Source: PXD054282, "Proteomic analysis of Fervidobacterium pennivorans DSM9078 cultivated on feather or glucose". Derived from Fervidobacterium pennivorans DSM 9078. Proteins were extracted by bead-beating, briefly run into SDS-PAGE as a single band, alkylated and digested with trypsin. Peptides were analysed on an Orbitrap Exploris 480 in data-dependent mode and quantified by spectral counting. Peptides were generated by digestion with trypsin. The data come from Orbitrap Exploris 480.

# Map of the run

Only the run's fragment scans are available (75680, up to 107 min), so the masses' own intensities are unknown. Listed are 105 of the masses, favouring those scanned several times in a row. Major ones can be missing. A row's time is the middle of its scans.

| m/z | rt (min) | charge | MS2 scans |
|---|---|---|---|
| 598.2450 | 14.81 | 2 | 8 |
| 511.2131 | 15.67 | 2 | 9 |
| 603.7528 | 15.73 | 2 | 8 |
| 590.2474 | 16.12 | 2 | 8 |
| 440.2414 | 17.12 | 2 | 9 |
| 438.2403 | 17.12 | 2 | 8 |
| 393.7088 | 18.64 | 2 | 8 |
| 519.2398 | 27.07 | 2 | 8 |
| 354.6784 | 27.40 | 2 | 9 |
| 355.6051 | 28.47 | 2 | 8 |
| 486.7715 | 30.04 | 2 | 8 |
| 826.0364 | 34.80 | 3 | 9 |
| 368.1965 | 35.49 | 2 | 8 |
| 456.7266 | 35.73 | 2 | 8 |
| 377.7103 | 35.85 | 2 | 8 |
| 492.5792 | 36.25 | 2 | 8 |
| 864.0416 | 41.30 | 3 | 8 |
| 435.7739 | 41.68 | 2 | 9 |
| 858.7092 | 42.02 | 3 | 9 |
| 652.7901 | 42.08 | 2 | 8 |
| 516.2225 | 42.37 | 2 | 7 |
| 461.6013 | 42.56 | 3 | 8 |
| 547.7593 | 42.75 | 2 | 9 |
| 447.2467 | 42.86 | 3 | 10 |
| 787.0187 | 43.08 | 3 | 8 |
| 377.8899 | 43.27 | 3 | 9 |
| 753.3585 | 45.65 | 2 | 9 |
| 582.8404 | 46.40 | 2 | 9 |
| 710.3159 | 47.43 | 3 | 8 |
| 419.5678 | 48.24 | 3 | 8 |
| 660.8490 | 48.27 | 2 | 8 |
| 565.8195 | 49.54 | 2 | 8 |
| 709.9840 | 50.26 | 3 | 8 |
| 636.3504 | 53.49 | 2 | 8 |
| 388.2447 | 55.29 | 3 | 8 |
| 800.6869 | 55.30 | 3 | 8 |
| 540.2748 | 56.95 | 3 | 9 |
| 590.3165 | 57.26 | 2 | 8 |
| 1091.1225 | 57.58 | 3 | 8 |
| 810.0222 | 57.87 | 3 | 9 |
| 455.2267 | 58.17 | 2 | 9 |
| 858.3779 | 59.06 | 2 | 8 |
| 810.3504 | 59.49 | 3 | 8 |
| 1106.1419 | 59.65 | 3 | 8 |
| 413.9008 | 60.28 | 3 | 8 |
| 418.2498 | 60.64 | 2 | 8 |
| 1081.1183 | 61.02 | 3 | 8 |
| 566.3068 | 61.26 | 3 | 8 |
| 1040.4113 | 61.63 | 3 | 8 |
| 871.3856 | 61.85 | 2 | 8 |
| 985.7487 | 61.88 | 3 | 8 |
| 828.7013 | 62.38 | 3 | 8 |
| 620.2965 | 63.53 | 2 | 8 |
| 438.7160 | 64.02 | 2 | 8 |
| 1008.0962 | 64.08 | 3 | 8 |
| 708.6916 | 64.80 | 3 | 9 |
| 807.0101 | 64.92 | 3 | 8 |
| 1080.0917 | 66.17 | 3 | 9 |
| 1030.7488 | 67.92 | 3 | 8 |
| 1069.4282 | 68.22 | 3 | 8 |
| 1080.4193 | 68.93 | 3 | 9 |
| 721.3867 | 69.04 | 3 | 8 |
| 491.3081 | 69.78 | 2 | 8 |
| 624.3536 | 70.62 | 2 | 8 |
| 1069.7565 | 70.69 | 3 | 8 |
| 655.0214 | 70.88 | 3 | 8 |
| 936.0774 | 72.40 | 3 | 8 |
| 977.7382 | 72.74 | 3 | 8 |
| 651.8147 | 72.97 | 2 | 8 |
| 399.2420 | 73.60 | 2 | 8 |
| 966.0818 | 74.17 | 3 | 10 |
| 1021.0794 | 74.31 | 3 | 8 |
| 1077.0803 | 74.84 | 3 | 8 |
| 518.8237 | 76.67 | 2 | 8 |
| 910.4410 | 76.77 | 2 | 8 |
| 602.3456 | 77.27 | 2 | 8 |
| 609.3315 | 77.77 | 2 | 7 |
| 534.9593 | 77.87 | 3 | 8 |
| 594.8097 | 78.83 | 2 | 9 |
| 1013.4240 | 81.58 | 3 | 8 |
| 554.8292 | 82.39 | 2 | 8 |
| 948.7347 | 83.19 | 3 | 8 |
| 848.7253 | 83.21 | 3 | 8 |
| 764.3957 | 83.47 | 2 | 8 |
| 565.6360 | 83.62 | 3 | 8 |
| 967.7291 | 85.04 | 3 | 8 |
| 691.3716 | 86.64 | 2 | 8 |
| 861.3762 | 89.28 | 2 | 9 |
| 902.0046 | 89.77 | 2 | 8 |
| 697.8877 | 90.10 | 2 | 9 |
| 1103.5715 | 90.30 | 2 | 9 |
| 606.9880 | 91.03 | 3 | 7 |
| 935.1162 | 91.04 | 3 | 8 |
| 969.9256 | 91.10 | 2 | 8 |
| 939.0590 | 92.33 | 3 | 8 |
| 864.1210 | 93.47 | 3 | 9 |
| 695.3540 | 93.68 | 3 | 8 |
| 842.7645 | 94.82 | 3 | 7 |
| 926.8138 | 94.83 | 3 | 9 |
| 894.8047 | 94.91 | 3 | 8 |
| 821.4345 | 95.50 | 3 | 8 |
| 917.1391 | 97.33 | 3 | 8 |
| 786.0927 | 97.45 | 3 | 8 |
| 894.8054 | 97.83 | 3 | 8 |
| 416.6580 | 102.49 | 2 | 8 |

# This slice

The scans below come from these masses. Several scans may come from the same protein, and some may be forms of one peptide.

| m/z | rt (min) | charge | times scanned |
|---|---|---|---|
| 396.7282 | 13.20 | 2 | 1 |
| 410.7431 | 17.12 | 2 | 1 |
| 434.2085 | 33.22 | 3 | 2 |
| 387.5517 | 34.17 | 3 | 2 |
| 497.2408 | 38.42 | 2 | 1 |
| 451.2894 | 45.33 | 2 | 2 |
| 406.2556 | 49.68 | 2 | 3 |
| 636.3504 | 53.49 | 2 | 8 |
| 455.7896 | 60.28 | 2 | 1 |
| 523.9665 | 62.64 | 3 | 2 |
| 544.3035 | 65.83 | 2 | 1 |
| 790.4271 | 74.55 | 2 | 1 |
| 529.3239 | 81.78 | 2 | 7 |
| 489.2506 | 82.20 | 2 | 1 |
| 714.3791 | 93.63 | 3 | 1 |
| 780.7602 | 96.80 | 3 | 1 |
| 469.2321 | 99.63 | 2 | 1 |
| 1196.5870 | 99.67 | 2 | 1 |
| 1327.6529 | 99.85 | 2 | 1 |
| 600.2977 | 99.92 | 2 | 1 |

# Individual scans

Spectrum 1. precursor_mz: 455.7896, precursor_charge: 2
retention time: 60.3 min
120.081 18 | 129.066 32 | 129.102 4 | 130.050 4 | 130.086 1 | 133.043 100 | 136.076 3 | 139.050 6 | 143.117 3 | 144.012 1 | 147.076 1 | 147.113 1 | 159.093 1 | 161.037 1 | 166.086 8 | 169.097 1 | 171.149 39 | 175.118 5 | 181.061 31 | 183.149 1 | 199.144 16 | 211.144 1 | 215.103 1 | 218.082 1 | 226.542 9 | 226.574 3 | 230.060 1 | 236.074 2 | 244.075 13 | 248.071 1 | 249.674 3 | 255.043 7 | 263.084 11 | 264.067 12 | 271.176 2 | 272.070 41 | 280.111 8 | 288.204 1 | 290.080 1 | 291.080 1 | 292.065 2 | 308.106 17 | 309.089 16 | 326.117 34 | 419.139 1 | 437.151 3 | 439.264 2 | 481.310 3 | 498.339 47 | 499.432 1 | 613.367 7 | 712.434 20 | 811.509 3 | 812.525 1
Putative peptide: VVVDPLLR
Conf.: 99%
Protein: Fervidolysin (fls, Q93LQ6)
Assignments:
175.118	y1
288.204	y2
498.339	y4
249.674	y4++
613.367	y5
712.434	y6
811.509	y7
199.144	b2
271.176	y2-NH3
481.310	y4-NH3
171.149	a2

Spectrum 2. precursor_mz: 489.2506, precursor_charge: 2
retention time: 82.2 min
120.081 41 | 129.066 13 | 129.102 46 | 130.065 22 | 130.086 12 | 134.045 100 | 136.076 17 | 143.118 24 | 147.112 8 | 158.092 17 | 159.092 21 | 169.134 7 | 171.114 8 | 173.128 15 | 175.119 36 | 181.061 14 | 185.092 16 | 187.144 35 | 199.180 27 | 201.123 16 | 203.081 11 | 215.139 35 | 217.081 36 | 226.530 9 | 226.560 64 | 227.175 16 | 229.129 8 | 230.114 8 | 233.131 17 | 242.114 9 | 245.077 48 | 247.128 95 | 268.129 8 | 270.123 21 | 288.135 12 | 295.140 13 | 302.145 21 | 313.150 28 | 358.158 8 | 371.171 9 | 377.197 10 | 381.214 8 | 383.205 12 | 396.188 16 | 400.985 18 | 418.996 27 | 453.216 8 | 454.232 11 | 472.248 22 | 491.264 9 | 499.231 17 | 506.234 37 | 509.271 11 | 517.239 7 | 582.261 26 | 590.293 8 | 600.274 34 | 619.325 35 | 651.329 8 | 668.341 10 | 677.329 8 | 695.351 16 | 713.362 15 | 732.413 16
Putative peptide: AGTTWTIID
Conf.: 98%
Protein: Fervidolysin (fls, Q93LQ6)
Assignments:
134.045	y1
247.128	y2
129.066	b2
230.114	b3
517.239	b5
313.150	b4-H2O
499.231	b5-H2O
600.274	b6-H2O
713.362	b7-H2O
159.092	imm W

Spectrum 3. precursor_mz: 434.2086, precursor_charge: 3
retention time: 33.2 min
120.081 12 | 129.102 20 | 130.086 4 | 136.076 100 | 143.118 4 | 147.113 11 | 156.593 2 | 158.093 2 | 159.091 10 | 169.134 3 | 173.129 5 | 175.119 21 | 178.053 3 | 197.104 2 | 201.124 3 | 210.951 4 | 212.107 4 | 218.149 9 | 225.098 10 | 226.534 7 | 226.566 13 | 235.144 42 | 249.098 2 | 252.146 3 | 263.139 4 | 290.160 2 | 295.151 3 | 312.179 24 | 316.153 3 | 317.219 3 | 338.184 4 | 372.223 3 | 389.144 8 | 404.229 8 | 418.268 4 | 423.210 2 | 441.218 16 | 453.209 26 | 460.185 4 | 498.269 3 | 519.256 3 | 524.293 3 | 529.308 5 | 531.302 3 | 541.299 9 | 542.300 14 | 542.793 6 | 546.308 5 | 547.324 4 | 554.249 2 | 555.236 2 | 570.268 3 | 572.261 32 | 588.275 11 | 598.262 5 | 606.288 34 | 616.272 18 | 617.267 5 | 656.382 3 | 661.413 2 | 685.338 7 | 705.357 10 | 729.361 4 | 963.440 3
Putative peptide: unassigned

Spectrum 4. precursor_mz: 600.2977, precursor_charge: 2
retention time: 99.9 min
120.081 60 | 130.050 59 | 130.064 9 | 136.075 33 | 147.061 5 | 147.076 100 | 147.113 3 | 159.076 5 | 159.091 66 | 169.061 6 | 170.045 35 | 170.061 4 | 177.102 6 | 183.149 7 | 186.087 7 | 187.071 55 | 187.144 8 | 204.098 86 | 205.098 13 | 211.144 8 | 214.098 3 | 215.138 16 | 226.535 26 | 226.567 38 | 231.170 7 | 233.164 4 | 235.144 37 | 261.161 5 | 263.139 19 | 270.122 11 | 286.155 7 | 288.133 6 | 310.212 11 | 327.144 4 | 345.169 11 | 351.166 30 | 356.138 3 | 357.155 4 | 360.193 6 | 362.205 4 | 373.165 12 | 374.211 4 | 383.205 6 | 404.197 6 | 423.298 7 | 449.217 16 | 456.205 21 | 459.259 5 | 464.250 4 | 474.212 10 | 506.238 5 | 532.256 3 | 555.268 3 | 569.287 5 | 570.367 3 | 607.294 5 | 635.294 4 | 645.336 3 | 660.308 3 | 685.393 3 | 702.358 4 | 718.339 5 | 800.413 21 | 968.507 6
Putative peptide: YVWWTIFGQ
Conf.: 99%
Protein: Fervidolysin (fls, Q93LQ6)
Assignments:
147.076	y1
204.098	y2
351.166	y3
464.250	y4
263.139	b2
449.217	b3
635.294	b4
130.050	y1-NH3
186.087	y2-H2O
187.071	y2-NH3
718.339	b5-H2O
235.144	a2
177.102	int FG-CO
187.144	int TI-CO
205.098	int FG
215.138	int TI
233.164	int IF-CO
261.161	int IF
270.122	int WT-H2O
286.155	int VW
288.133	int WT
345.169	int WW-CO
362.205	int TIF
373.165	int WW
456.205	int WWT-H2O
474.212	int WWT
120.081	imm F
136.075	imm Y
159.091	imm W

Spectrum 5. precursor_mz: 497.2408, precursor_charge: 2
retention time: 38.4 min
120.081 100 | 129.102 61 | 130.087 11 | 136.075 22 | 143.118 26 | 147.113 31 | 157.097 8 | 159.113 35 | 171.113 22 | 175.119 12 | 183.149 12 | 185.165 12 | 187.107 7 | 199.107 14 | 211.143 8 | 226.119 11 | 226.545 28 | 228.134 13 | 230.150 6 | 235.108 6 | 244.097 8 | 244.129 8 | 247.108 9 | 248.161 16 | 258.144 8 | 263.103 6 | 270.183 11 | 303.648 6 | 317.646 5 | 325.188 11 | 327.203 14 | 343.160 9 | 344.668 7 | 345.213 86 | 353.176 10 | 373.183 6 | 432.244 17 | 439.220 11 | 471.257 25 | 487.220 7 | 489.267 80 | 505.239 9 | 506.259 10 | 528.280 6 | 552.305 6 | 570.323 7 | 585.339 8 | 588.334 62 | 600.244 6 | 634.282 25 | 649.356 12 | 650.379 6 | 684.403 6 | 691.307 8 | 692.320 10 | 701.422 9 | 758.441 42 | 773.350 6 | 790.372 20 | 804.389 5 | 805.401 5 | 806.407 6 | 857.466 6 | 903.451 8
Putative peptide: no confident match
Several fragments fit a peptide of similar m/z: FDKNEVGLVGSPTK, 3+, precursor 497.60. Ions: y1 147.113, y2 248.161, b2 263.103, y3 345.213, y4 432.244, y5 489.267, b4 505.239, y6 588.334, b5 634.282, y7 701.422, y8 758.441, b7 790.372

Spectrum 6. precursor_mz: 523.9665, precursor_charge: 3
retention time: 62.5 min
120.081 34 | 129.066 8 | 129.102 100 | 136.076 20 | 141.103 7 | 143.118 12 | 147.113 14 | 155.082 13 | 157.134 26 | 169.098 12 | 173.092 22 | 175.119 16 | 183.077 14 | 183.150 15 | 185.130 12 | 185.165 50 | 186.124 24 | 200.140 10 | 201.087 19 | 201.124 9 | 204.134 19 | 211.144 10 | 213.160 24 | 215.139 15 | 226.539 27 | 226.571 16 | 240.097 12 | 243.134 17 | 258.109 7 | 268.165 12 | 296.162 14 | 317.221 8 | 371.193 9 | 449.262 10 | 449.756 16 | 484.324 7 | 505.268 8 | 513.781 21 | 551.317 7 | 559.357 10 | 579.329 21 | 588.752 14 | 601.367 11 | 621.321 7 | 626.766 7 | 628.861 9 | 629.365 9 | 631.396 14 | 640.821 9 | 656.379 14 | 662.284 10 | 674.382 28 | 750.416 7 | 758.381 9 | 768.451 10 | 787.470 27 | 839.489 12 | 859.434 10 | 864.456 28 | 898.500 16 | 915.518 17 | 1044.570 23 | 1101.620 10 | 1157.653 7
Putative peptide: EAIVIEQIDNKLGK
Conf.: 99%
Protein: Membrane protein implicated in regulation of membrane protease activity (Ferpe_0944, H9UC11)
Assignments:
147.113	y1
204.134	y2
317.221	y3
559.357	y5
674.382	y6
787.470	y7
915.518	y8
1044.570	y9
1157.653	y10
579.329	y10++
628.861	y11++
201.087	b2
129.102	y1-H2O
186.124	y2-H2O
656.379	y6-H2O
898.500	y8-NH3
449.262	y8-H2O++
449.756	y8-NH3++
513.781	y9-H2O++
183.077	b2-H2O
296.162	b3-H2O
173.092	a2
371.193	int IEQ
629.365	y11++ isotope

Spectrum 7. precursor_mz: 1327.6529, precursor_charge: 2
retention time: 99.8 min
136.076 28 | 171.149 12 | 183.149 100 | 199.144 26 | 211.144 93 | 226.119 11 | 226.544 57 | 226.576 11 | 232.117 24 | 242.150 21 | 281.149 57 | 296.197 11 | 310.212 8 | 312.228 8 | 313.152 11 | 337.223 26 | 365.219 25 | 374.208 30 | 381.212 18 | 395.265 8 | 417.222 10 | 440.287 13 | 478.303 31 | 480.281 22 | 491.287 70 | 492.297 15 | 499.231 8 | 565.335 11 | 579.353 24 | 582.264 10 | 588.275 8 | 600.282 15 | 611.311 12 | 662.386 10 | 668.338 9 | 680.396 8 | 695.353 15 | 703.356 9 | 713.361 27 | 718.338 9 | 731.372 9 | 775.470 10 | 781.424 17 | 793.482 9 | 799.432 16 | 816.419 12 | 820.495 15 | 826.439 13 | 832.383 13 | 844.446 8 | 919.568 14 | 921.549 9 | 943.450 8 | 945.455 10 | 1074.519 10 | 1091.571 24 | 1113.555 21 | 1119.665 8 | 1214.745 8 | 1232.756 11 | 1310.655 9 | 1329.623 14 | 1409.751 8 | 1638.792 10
Putative peptide: AGTTWTIIDDFGGLNLGTDSQPIYV
Conf.: 60%
Protein: Fervidolysin (fls, Q93LQ6), if the peptide is right
Assignments:
281.149	y2
491.287	y4
731.372	b7
1074.519	b10
313.152	b4-H2O
499.231	b5-H2O
600.282	b6-H2O
713.361	b7-H2O
826.439	b8-H2O
374.208	int PIY
136.076	imm Y

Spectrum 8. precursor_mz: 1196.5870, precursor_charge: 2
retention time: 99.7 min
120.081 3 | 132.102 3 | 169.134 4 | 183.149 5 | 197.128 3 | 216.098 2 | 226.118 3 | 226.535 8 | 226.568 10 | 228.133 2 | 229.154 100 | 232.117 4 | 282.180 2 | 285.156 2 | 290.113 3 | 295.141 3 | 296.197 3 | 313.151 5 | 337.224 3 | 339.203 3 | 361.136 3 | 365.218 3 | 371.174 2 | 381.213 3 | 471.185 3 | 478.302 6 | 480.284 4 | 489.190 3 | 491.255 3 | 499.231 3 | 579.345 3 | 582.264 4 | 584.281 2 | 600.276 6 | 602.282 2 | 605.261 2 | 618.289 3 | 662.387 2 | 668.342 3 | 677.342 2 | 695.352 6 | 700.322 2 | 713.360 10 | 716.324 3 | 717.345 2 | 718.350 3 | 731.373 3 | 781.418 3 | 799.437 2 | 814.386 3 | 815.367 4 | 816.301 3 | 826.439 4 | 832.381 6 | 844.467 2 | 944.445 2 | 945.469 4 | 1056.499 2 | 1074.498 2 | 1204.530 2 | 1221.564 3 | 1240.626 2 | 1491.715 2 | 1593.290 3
Putative peptide: AGTTWTIIDDFGGLNLGTDSQPI
Conf.: 90%
Protein: Fervidolysin (fls, Q93LQ6)
Assignments:
132.102	y1
229.154	y2
717.345	y7
618.289	b6
731.373	b7
844.467	b8
1074.498	b10
1221.564	b11
339.203	y3-H2O
700.322	y7-NH3
313.151	b4-H2O
499.231	b5-H2O
600.276	b6-H2O
713.360	b7-H2O
826.439	b8-H2O
1056.499	b10-H2O
216.098	int SQ
226.118	int QP
228.133	int LN
285.156	int GLN
361.136	int GTDS
120.081	imm F

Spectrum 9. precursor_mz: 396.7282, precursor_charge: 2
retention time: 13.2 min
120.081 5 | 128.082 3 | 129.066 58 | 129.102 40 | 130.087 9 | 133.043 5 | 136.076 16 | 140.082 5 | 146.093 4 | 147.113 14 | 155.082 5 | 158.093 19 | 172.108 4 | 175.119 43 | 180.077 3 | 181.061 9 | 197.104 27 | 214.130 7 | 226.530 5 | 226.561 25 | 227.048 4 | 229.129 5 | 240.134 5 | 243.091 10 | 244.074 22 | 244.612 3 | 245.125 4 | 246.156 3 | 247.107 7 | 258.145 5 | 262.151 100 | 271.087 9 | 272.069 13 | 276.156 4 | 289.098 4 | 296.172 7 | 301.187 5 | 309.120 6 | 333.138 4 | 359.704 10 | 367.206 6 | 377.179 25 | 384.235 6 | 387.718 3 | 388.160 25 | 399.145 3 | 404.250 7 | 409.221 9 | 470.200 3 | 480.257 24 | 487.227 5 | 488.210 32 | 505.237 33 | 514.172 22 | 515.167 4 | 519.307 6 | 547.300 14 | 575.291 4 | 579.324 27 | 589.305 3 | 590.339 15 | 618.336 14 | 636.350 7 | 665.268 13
Putative peptide: GRVAYAR
Conf.: 99%
Protein: Fervidolysin (fls, Q93LQ6)
Assignments:
175.119	y1
246.156	y2
409.221	y3
480.257	y4
579.324	y5
214.130	b2
384.235	b4
547.300	b5
618.336	b6
158.093	y1-NH3
229.129	y2-NH3
359.704	y6-NH3++
197.104	b2-NH3
296.172	b3-NH3
367.206	b4-NH3
519.307	a5
590.339	a6
387.718	parent-H2O++
136.076	imm Y

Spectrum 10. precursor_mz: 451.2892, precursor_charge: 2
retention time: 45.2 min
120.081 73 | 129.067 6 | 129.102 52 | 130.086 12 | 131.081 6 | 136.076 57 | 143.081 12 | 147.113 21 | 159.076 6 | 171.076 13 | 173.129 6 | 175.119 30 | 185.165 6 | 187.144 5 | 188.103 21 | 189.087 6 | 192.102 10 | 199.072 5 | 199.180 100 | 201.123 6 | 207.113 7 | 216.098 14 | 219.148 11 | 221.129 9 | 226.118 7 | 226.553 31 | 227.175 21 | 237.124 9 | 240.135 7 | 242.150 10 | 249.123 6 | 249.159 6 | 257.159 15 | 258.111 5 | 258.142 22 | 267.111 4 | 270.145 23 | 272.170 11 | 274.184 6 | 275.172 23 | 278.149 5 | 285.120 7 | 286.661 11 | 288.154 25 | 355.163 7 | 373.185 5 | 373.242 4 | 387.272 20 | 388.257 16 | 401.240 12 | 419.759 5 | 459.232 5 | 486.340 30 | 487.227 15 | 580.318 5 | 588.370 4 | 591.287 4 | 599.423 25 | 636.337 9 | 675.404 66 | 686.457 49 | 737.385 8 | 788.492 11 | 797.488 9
Putative peptide: LISSIIQK
Conf.: 99%
Protein: Flagellar M-ring protein (Ferpe_1048, H9UCB2)
Assignments:
147.113	y1
275.172	y2
388.257	y3
588.370	y5
675.404	y6
788.492	y7
227.175	b2
401.240	b4
129.102	y1-H2O
130.086	y1-NH3
257.159	y2-H2O
258.142	y2-NH3
199.180	a2
373.242	a4
270.145	int ISS-H2O
288.154	int ISS
Looks chimeric with: NTSLVLVR, 2+, precursor 451.28. Ions: y1 175.119, b2 216.098, y3 387.272, y4 486.340, y5 599.423, y6 686.457

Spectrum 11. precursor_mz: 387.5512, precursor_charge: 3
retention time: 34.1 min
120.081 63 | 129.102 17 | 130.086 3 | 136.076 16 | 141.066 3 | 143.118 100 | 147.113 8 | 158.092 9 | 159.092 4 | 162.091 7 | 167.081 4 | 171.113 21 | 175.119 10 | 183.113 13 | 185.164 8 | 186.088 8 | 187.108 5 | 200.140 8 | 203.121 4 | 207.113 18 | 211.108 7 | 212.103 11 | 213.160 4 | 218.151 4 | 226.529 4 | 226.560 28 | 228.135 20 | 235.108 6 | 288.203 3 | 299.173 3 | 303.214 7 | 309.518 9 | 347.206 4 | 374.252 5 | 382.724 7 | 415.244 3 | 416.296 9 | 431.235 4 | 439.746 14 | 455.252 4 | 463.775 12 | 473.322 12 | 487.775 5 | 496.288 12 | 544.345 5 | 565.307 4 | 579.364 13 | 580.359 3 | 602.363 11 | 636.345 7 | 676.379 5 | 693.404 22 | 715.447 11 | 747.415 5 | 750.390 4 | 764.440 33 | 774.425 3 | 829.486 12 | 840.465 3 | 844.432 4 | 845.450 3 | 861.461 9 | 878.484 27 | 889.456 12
Putative peptide: no confident match

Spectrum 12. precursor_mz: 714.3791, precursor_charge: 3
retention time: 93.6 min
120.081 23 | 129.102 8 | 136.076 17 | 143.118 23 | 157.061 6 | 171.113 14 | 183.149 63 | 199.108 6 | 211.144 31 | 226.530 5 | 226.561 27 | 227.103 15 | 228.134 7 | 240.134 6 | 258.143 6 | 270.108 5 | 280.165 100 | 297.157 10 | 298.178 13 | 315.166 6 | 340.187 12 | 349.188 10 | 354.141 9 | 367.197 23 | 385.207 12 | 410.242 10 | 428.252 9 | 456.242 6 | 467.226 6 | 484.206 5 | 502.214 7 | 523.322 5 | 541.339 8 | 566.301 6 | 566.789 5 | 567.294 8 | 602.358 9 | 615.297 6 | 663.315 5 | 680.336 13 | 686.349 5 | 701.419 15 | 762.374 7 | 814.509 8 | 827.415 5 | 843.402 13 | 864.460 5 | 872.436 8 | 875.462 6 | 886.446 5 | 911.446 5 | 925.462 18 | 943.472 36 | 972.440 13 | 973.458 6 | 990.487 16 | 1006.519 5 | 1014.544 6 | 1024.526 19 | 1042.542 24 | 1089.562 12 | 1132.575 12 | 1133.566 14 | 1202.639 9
Putative peptide: SHEIVNYELNQIVENIVK
Conf.: 90%
Protein: Flagellar M-ring protein (Ferpe_1048, H9UCB2)
Assignments:
602.358	y5
701.419	y6
814.509	y7
354.141	b3
467.226	b4
566.301	b5
680.336	b6
843.402	b7
972.440	b8
129.102	y1-H2O
663.315	b6-NH3
136.076	imm Y

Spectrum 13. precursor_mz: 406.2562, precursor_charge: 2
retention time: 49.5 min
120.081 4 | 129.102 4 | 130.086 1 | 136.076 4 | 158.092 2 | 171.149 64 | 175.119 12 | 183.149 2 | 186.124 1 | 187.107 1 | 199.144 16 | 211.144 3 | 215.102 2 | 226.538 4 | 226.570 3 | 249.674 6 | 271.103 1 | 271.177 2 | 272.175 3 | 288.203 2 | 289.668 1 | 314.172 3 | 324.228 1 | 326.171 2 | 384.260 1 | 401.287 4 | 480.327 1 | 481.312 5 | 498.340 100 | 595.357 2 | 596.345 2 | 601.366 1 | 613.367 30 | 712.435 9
Against scan 1, this peptide measures about 99.07 Da lighter. Recurring here: that scan's b2, y1, y2, y4, y4++, y5 and y6.
Putative peptide: VVDPLLR
Conf.: 99%
Protein: Fervidolysin (fls, Q93LQ6)
Assignments:
175.119	y1
288.203	y2
401.287	y3
498.340	y4
249.674	y4++
613.367	y5
712.435	y6
199.144	b2
314.172	b3
158.092	y1-NH3
271.177	y2-NH3
384.260	y3-NH3
480.327	y4-H2O
481.312	y4-NH3
595.357	y5-H2O
596.345	y5-NH3
171.149	a2
183.149	int PL-CO
187.107	int VD-CO
211.144	int PL
215.102	int VD
324.228	int PLL
326.171	int DPL

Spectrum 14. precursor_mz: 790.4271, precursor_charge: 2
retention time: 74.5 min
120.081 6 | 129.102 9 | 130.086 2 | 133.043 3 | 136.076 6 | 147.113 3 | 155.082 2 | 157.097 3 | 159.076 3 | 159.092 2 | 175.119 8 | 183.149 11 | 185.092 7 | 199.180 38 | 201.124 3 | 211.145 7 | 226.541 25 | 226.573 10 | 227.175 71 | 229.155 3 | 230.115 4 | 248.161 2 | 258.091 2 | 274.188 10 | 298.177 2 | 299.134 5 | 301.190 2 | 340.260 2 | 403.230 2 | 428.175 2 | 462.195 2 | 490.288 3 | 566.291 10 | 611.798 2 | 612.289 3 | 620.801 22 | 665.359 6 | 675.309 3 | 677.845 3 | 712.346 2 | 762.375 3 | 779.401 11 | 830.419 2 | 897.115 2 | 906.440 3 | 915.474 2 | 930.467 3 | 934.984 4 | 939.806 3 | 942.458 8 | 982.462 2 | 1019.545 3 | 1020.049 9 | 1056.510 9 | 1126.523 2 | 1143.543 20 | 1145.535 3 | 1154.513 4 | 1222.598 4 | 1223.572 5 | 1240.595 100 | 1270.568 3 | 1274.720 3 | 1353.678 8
Putative peptide: ILIPSNYNVYEVR
Conf.: 99%
Protein: Flagellar M-ring protein (Ferpe_1048, H9UCB2)
Assignments:
175.119	y1
274.188	y2
403.230	y3
566.291	y4
665.359	y5
779.401	y6
1056.510	y8
1143.543	y9
1240.595	y10
620.801	y10++
1353.678	y11
227.175	b2
340.260	b3
762.375	y6-NH3
1126.523	y9-NH3
1223.572	y10-NH3
611.798	y10-H2O++
612.289	y10-NH3++
199.180	a2
157.097	int PS-CO
183.149	int IP-CO
185.092	int PS
211.145	int IP
298.177	int IPS
299.134	int PSN
462.195	int PSNY
675.309	int PSNYNV
136.076	imm Y

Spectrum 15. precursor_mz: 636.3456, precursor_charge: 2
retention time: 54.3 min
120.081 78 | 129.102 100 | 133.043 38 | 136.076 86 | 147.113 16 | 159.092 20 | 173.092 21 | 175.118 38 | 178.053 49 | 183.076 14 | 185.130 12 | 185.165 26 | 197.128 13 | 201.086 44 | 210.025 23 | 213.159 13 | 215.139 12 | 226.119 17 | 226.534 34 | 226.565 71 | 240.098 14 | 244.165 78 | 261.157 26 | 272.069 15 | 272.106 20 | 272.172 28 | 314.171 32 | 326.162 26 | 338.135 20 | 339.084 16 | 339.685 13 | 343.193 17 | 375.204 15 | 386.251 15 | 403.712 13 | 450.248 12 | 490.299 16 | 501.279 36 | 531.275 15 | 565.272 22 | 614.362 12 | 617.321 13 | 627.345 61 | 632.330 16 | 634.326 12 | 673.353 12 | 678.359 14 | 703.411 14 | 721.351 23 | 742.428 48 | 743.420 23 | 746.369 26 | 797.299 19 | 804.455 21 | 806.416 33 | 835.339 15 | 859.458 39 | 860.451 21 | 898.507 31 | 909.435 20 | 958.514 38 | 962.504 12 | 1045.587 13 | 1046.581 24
Compared with scan 6, the neutral mass is about 298.20 Da lighter. The peaks in common include that scan's b2 and y1. Shifted by that mass: that scan's y5 to 261.157 (y2 here), y8 to 617.321 (y5 here), y9 to 746.369 (y6 here), y10 to 859.458 (y7 here).
Putative peptide: EAIVIEQIDNK
Conf.: 99%
Protein: Membrane protein implicated in regulation of membrane protease activity (Ferpe_0944, H9UC11)
Assignments:
147.113	y1
261.157	y2
617.321	y5
746.369	y6
859.458	y7
958.514	y8
201.086	b2
314.171	b3
129.102	y1-H2O
183.076	b2-H2O
173.092	a2
627.345	parent-H2O++
Looks chimeric with: QPELTNVITTR, 2+, precursor 636.35. Ions: y1 175.118, b2 226.119, y4 490.299, y6 703.411, y7 804.455, y9 1046.581

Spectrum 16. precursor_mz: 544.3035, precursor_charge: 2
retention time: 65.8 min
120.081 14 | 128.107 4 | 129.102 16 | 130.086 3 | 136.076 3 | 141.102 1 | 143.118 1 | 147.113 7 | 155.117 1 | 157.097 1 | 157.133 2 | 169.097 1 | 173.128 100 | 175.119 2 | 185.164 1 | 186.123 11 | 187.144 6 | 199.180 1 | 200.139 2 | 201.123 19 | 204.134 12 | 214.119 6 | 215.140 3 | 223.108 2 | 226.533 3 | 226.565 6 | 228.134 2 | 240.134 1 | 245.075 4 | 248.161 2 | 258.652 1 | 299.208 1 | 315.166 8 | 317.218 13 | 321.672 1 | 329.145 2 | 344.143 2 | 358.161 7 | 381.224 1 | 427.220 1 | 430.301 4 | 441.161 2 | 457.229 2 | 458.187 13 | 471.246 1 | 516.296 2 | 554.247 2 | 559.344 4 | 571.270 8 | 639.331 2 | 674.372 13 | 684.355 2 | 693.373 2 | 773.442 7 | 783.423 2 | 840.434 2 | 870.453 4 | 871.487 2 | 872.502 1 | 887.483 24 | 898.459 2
Putative peptide: SINVDEIIGK
Conf.: 99%
Protein: Membrane protein implicated in regulation of membrane protease activity (Ferpe_0944, H9UC11)
Assignments:
147.113	y1
204.134	y2
317.218	y3
430.301	y4
559.344	y5
674.372	y6
773.442	y7
887.483	y8
201.123	b2
315.166	b3
129.102	y1-H2O
130.086	y1-NH3
186.123	y2-H2O
299.208	y3-H2O
870.453	y8-NH3
173.128	a2
200.139	int IN-CO
214.119	int NV
228.134	int IN
245.075	int DE
329.145	int NVD
344.143	int VDE
358.161	int DEI
457.229	int VDEI
458.187	int NVDE
471.246	int DEII

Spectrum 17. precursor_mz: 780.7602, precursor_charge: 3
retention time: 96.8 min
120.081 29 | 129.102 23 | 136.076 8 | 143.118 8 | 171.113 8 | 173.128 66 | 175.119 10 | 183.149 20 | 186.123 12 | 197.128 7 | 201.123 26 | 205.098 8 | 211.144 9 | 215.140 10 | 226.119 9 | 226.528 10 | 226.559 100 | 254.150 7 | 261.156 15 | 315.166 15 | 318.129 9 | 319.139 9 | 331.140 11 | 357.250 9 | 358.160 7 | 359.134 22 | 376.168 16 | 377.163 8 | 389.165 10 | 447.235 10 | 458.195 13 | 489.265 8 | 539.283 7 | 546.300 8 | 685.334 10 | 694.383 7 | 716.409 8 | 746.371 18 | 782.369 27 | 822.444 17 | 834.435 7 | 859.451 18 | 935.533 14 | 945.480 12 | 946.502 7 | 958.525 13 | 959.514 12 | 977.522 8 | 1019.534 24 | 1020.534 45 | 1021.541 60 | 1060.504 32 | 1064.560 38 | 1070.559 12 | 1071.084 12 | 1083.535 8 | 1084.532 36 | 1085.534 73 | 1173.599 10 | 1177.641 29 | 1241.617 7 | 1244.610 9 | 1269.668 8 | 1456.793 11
Against scan 15, this peptide measures about 1068.58 Da heavier. The peaks in common include scan 15's y2, y6, y7 and y8. Moved by the same mass: scan 15's b2 to 1269.668 (b12 here).
Putative peptide: SINVDEIIGKEAIVIEQIDNK
Conf.: 90%
Protein: Membrane protein implicated in regulation of membrane protease activity (Ferpe_0944, H9UC11)
Assignments:
261.156	y2
489.265	y4
746.371	y6
859.451	y7
958.525	y8
1456.793	y13
201.123	b2
315.166	b3
1269.668	b12
129.102	y1-H2O
173.128	a2

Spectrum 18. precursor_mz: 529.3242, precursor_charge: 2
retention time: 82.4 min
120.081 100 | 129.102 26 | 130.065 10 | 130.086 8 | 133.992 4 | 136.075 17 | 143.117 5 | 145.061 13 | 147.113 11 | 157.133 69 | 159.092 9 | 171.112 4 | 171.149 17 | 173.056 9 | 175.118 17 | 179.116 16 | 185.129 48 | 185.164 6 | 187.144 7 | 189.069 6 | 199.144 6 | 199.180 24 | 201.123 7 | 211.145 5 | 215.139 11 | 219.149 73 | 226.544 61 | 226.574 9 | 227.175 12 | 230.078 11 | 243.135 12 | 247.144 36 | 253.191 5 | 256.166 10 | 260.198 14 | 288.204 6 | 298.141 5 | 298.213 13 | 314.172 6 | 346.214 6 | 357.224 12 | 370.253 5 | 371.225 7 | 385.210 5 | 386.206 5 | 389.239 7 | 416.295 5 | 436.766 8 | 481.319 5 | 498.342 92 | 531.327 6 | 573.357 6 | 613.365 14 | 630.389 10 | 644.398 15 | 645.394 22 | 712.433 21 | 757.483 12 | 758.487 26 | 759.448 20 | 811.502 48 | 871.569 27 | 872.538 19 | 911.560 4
Compared with scan 1, the neutral mass is about 147.07 Da heavier. Recurring here: that scan's y1, y2, y4, y5, y6 and y7. Shifted by that mass: scan 1's b2 to 346.214 (b3 here).
Putative peptide: FVVVDPLLR
Conf.: 99%
Protein: Fervidolysin (fls, Q93LQ6)
Assignments:
175.118	y1
288.204	y2
498.342	y4
613.365	y5
712.433	y6
811.502	y7
247.144	b2
346.214	b3
481.319	y4-NH3
219.149	a2
298.213	int VVV
314.172	int VVD
120.081	imm F

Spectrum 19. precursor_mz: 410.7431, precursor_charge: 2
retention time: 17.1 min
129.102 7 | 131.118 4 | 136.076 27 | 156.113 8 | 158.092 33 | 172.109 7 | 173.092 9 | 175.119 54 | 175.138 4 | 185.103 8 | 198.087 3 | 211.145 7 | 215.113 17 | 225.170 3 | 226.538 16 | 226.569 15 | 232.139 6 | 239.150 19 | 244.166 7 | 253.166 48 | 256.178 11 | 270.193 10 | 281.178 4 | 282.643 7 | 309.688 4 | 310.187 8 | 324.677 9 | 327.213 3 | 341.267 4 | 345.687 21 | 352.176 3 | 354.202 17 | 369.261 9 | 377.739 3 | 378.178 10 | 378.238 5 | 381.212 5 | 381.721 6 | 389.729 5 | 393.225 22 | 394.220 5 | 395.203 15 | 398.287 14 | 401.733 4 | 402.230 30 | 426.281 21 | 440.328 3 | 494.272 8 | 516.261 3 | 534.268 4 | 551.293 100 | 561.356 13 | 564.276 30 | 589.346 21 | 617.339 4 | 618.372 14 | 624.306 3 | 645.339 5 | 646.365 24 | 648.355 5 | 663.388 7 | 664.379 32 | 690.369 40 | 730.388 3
Putative peptide: LRGVYGR
Conf.: 99%
Protein: Fervidolysin (fls, Q93LQ6)
Assignments:
175.119	y1
232.139	y2
395.203	y3
494.272	y4
551.293	y5
354.202	y6++
270.193	b2
327.213	b3
426.281	b4
589.346	b5
646.365	b6
158.092	y1-NH3
215.113	y2-NH3
378.178	y3-NH3
534.268	y5-NH3
690.369	y6-NH3
345.687	y6-NH3++
253.166	b2-NH3
310.187	b3-NH3
398.287	a4
618.372	a6
402.230	parent-NH3++
136.076	imm Y

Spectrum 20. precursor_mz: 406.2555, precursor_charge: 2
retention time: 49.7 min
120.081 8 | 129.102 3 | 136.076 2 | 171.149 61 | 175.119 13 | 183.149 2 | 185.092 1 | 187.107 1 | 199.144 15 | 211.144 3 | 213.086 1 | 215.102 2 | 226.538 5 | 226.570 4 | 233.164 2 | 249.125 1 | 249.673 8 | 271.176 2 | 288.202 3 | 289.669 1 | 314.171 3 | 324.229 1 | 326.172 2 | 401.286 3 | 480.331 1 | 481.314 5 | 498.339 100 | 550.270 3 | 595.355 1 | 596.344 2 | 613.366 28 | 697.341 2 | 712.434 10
Same precursor as scan 13 and at about the same time. Shared peaks include that scan's b3, y1, y2, y3, y4, y4++, y5 and y6.
Putative peptide: VVDPLLR
Conf.: 99%
Protein: Fervidolysin (fls, Q93LQ6)
Assignments:
175.119	y1
288.202	y2
401.286	y3
498.339	y4
249.673	y4++
613.366	y5
712.434	y6
199.144	b2
314.171	b3
271.176	y2-NH3
480.331	y4-H2O
481.314	y4-NH3
595.355	y5-H2O
596.344	y5-NH3
171.149	a2
183.149	int PL-CO
185.092	int DP-CO
187.107	int VD-CO
211.144	int PL
213.086	int DP
215.102	int VD
324.229	int PLL
326.172	int DPL

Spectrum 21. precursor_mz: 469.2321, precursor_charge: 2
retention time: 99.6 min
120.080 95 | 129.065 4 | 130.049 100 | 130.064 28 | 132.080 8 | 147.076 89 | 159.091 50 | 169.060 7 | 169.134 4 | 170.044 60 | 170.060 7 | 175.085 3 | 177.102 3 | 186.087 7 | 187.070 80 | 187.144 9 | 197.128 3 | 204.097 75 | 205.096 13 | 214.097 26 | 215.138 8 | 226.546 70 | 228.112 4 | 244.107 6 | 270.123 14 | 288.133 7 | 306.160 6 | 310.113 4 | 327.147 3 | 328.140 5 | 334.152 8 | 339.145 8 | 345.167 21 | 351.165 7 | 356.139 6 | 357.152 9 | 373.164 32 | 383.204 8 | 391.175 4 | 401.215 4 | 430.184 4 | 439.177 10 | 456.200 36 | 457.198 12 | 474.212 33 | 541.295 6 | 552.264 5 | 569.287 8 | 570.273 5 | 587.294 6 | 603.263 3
Against scan 4, the neutral mass is about 262.13 Da lighter. Shared peaks include that scan's y1, y2 and y3. Shifted by that mass: that scan's b4 to 373.164 (b2 here).
Putative peptide: WWTIFGQ
Conf.: 98%
Protein: Fervidolysin (fls, Q93LQ6)
Assignments:
147.076	y1
204.097	y2
351.165	y3
373.164	b2
474.212	b3
587.294	b4
129.065	y1-H2O
130.049	y1-NH3
186.087	y2-H2O
187.070	y2-NH3
456.200	b3-H2O
569.287	b4-H2O
345.167	a2
177.102	int FG-CO
187.144	int TI-CO
197.128	int TI-H2O
205.096	int FG
215.138	int TI
270.123	int WT-H2O
288.133	int WT
383.204	int WTI-H2O
401.215	int WTI
120.080	imm F
159.091	imm W

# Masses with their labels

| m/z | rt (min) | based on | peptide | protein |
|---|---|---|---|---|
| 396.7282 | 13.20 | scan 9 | GRVAYAR | fls |
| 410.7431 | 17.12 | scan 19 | LRGVYGR | fls |
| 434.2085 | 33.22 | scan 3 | unlabelled | - |
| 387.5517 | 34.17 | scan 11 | unlabelled | - |
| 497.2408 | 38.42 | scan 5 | unlabelled | - |
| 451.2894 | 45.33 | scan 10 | LISSIIQK | Flagellar M-ring protein (H9UCB2) |
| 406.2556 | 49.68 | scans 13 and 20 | VVDPLLR | fls |
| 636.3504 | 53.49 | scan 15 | EAIVIEQIDNK | Membrane protein implicated in regulation of membrane protease activity (H9UC11) |
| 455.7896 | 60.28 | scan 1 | VVVDPLLR | fls |
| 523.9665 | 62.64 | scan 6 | EAIVIEQIDNKLGK | Membrane protein implicated in regulation of membrane protease activity (H9UC11) |
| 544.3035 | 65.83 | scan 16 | SINVDEIIGK | Membrane protein implicated in regulation of membrane protease activity (H9UC11) |
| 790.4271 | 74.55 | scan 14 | ILIPSNYNVYEVR | Flagellar M-ring protein (H9UCB2) |
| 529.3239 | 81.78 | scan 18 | FVVVDPLLR | fls |
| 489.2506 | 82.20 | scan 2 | AGTTWTIID | fls |
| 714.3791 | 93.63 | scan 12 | SHEIVNYELNQIVENIVK | Flagellar M-ring protein (H9UCB2) |
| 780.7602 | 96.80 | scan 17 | SINVDEIIGKEAIVIEQIDNK | Membrane protein implicated in regulation of membrane protease activity (H9UC11) |
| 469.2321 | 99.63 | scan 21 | WWTIFGQ | fls |
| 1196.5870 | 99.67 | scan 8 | AGTTWTIIDDFGGLNLGTDSQPI | fls |
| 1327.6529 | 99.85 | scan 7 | AGTTWTIIDDFGGLNLGTDSQPIYV (uncertain) | fls, if the peptide is right |
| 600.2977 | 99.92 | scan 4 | YVWWTIFGQ | fls |

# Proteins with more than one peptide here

- Scans 1, 2, 4, 8, 9, 13, 18, 19, 20 and 21: 9 peptides of Fervidolysin (fls, Q93LQ6). These scans cover residues 602-620 and 668-699 of its 699 residues. Scan 7 may belong here too.
- Scans 6, 15, 16 and 17: 4 peptides of Membrane protein implicated in regulation of membrane protease activity (Ferpe_0944, H9UC11). These scans cover residues 79-102 of its 161 residues.
- Scans 10, 12 and 14: 3 peptides of Flagellar M-ring protein (Ferpe_1048, H9UCB2). These scans cover residues 85-97, 340-357 and 390-397 of its 535 residues.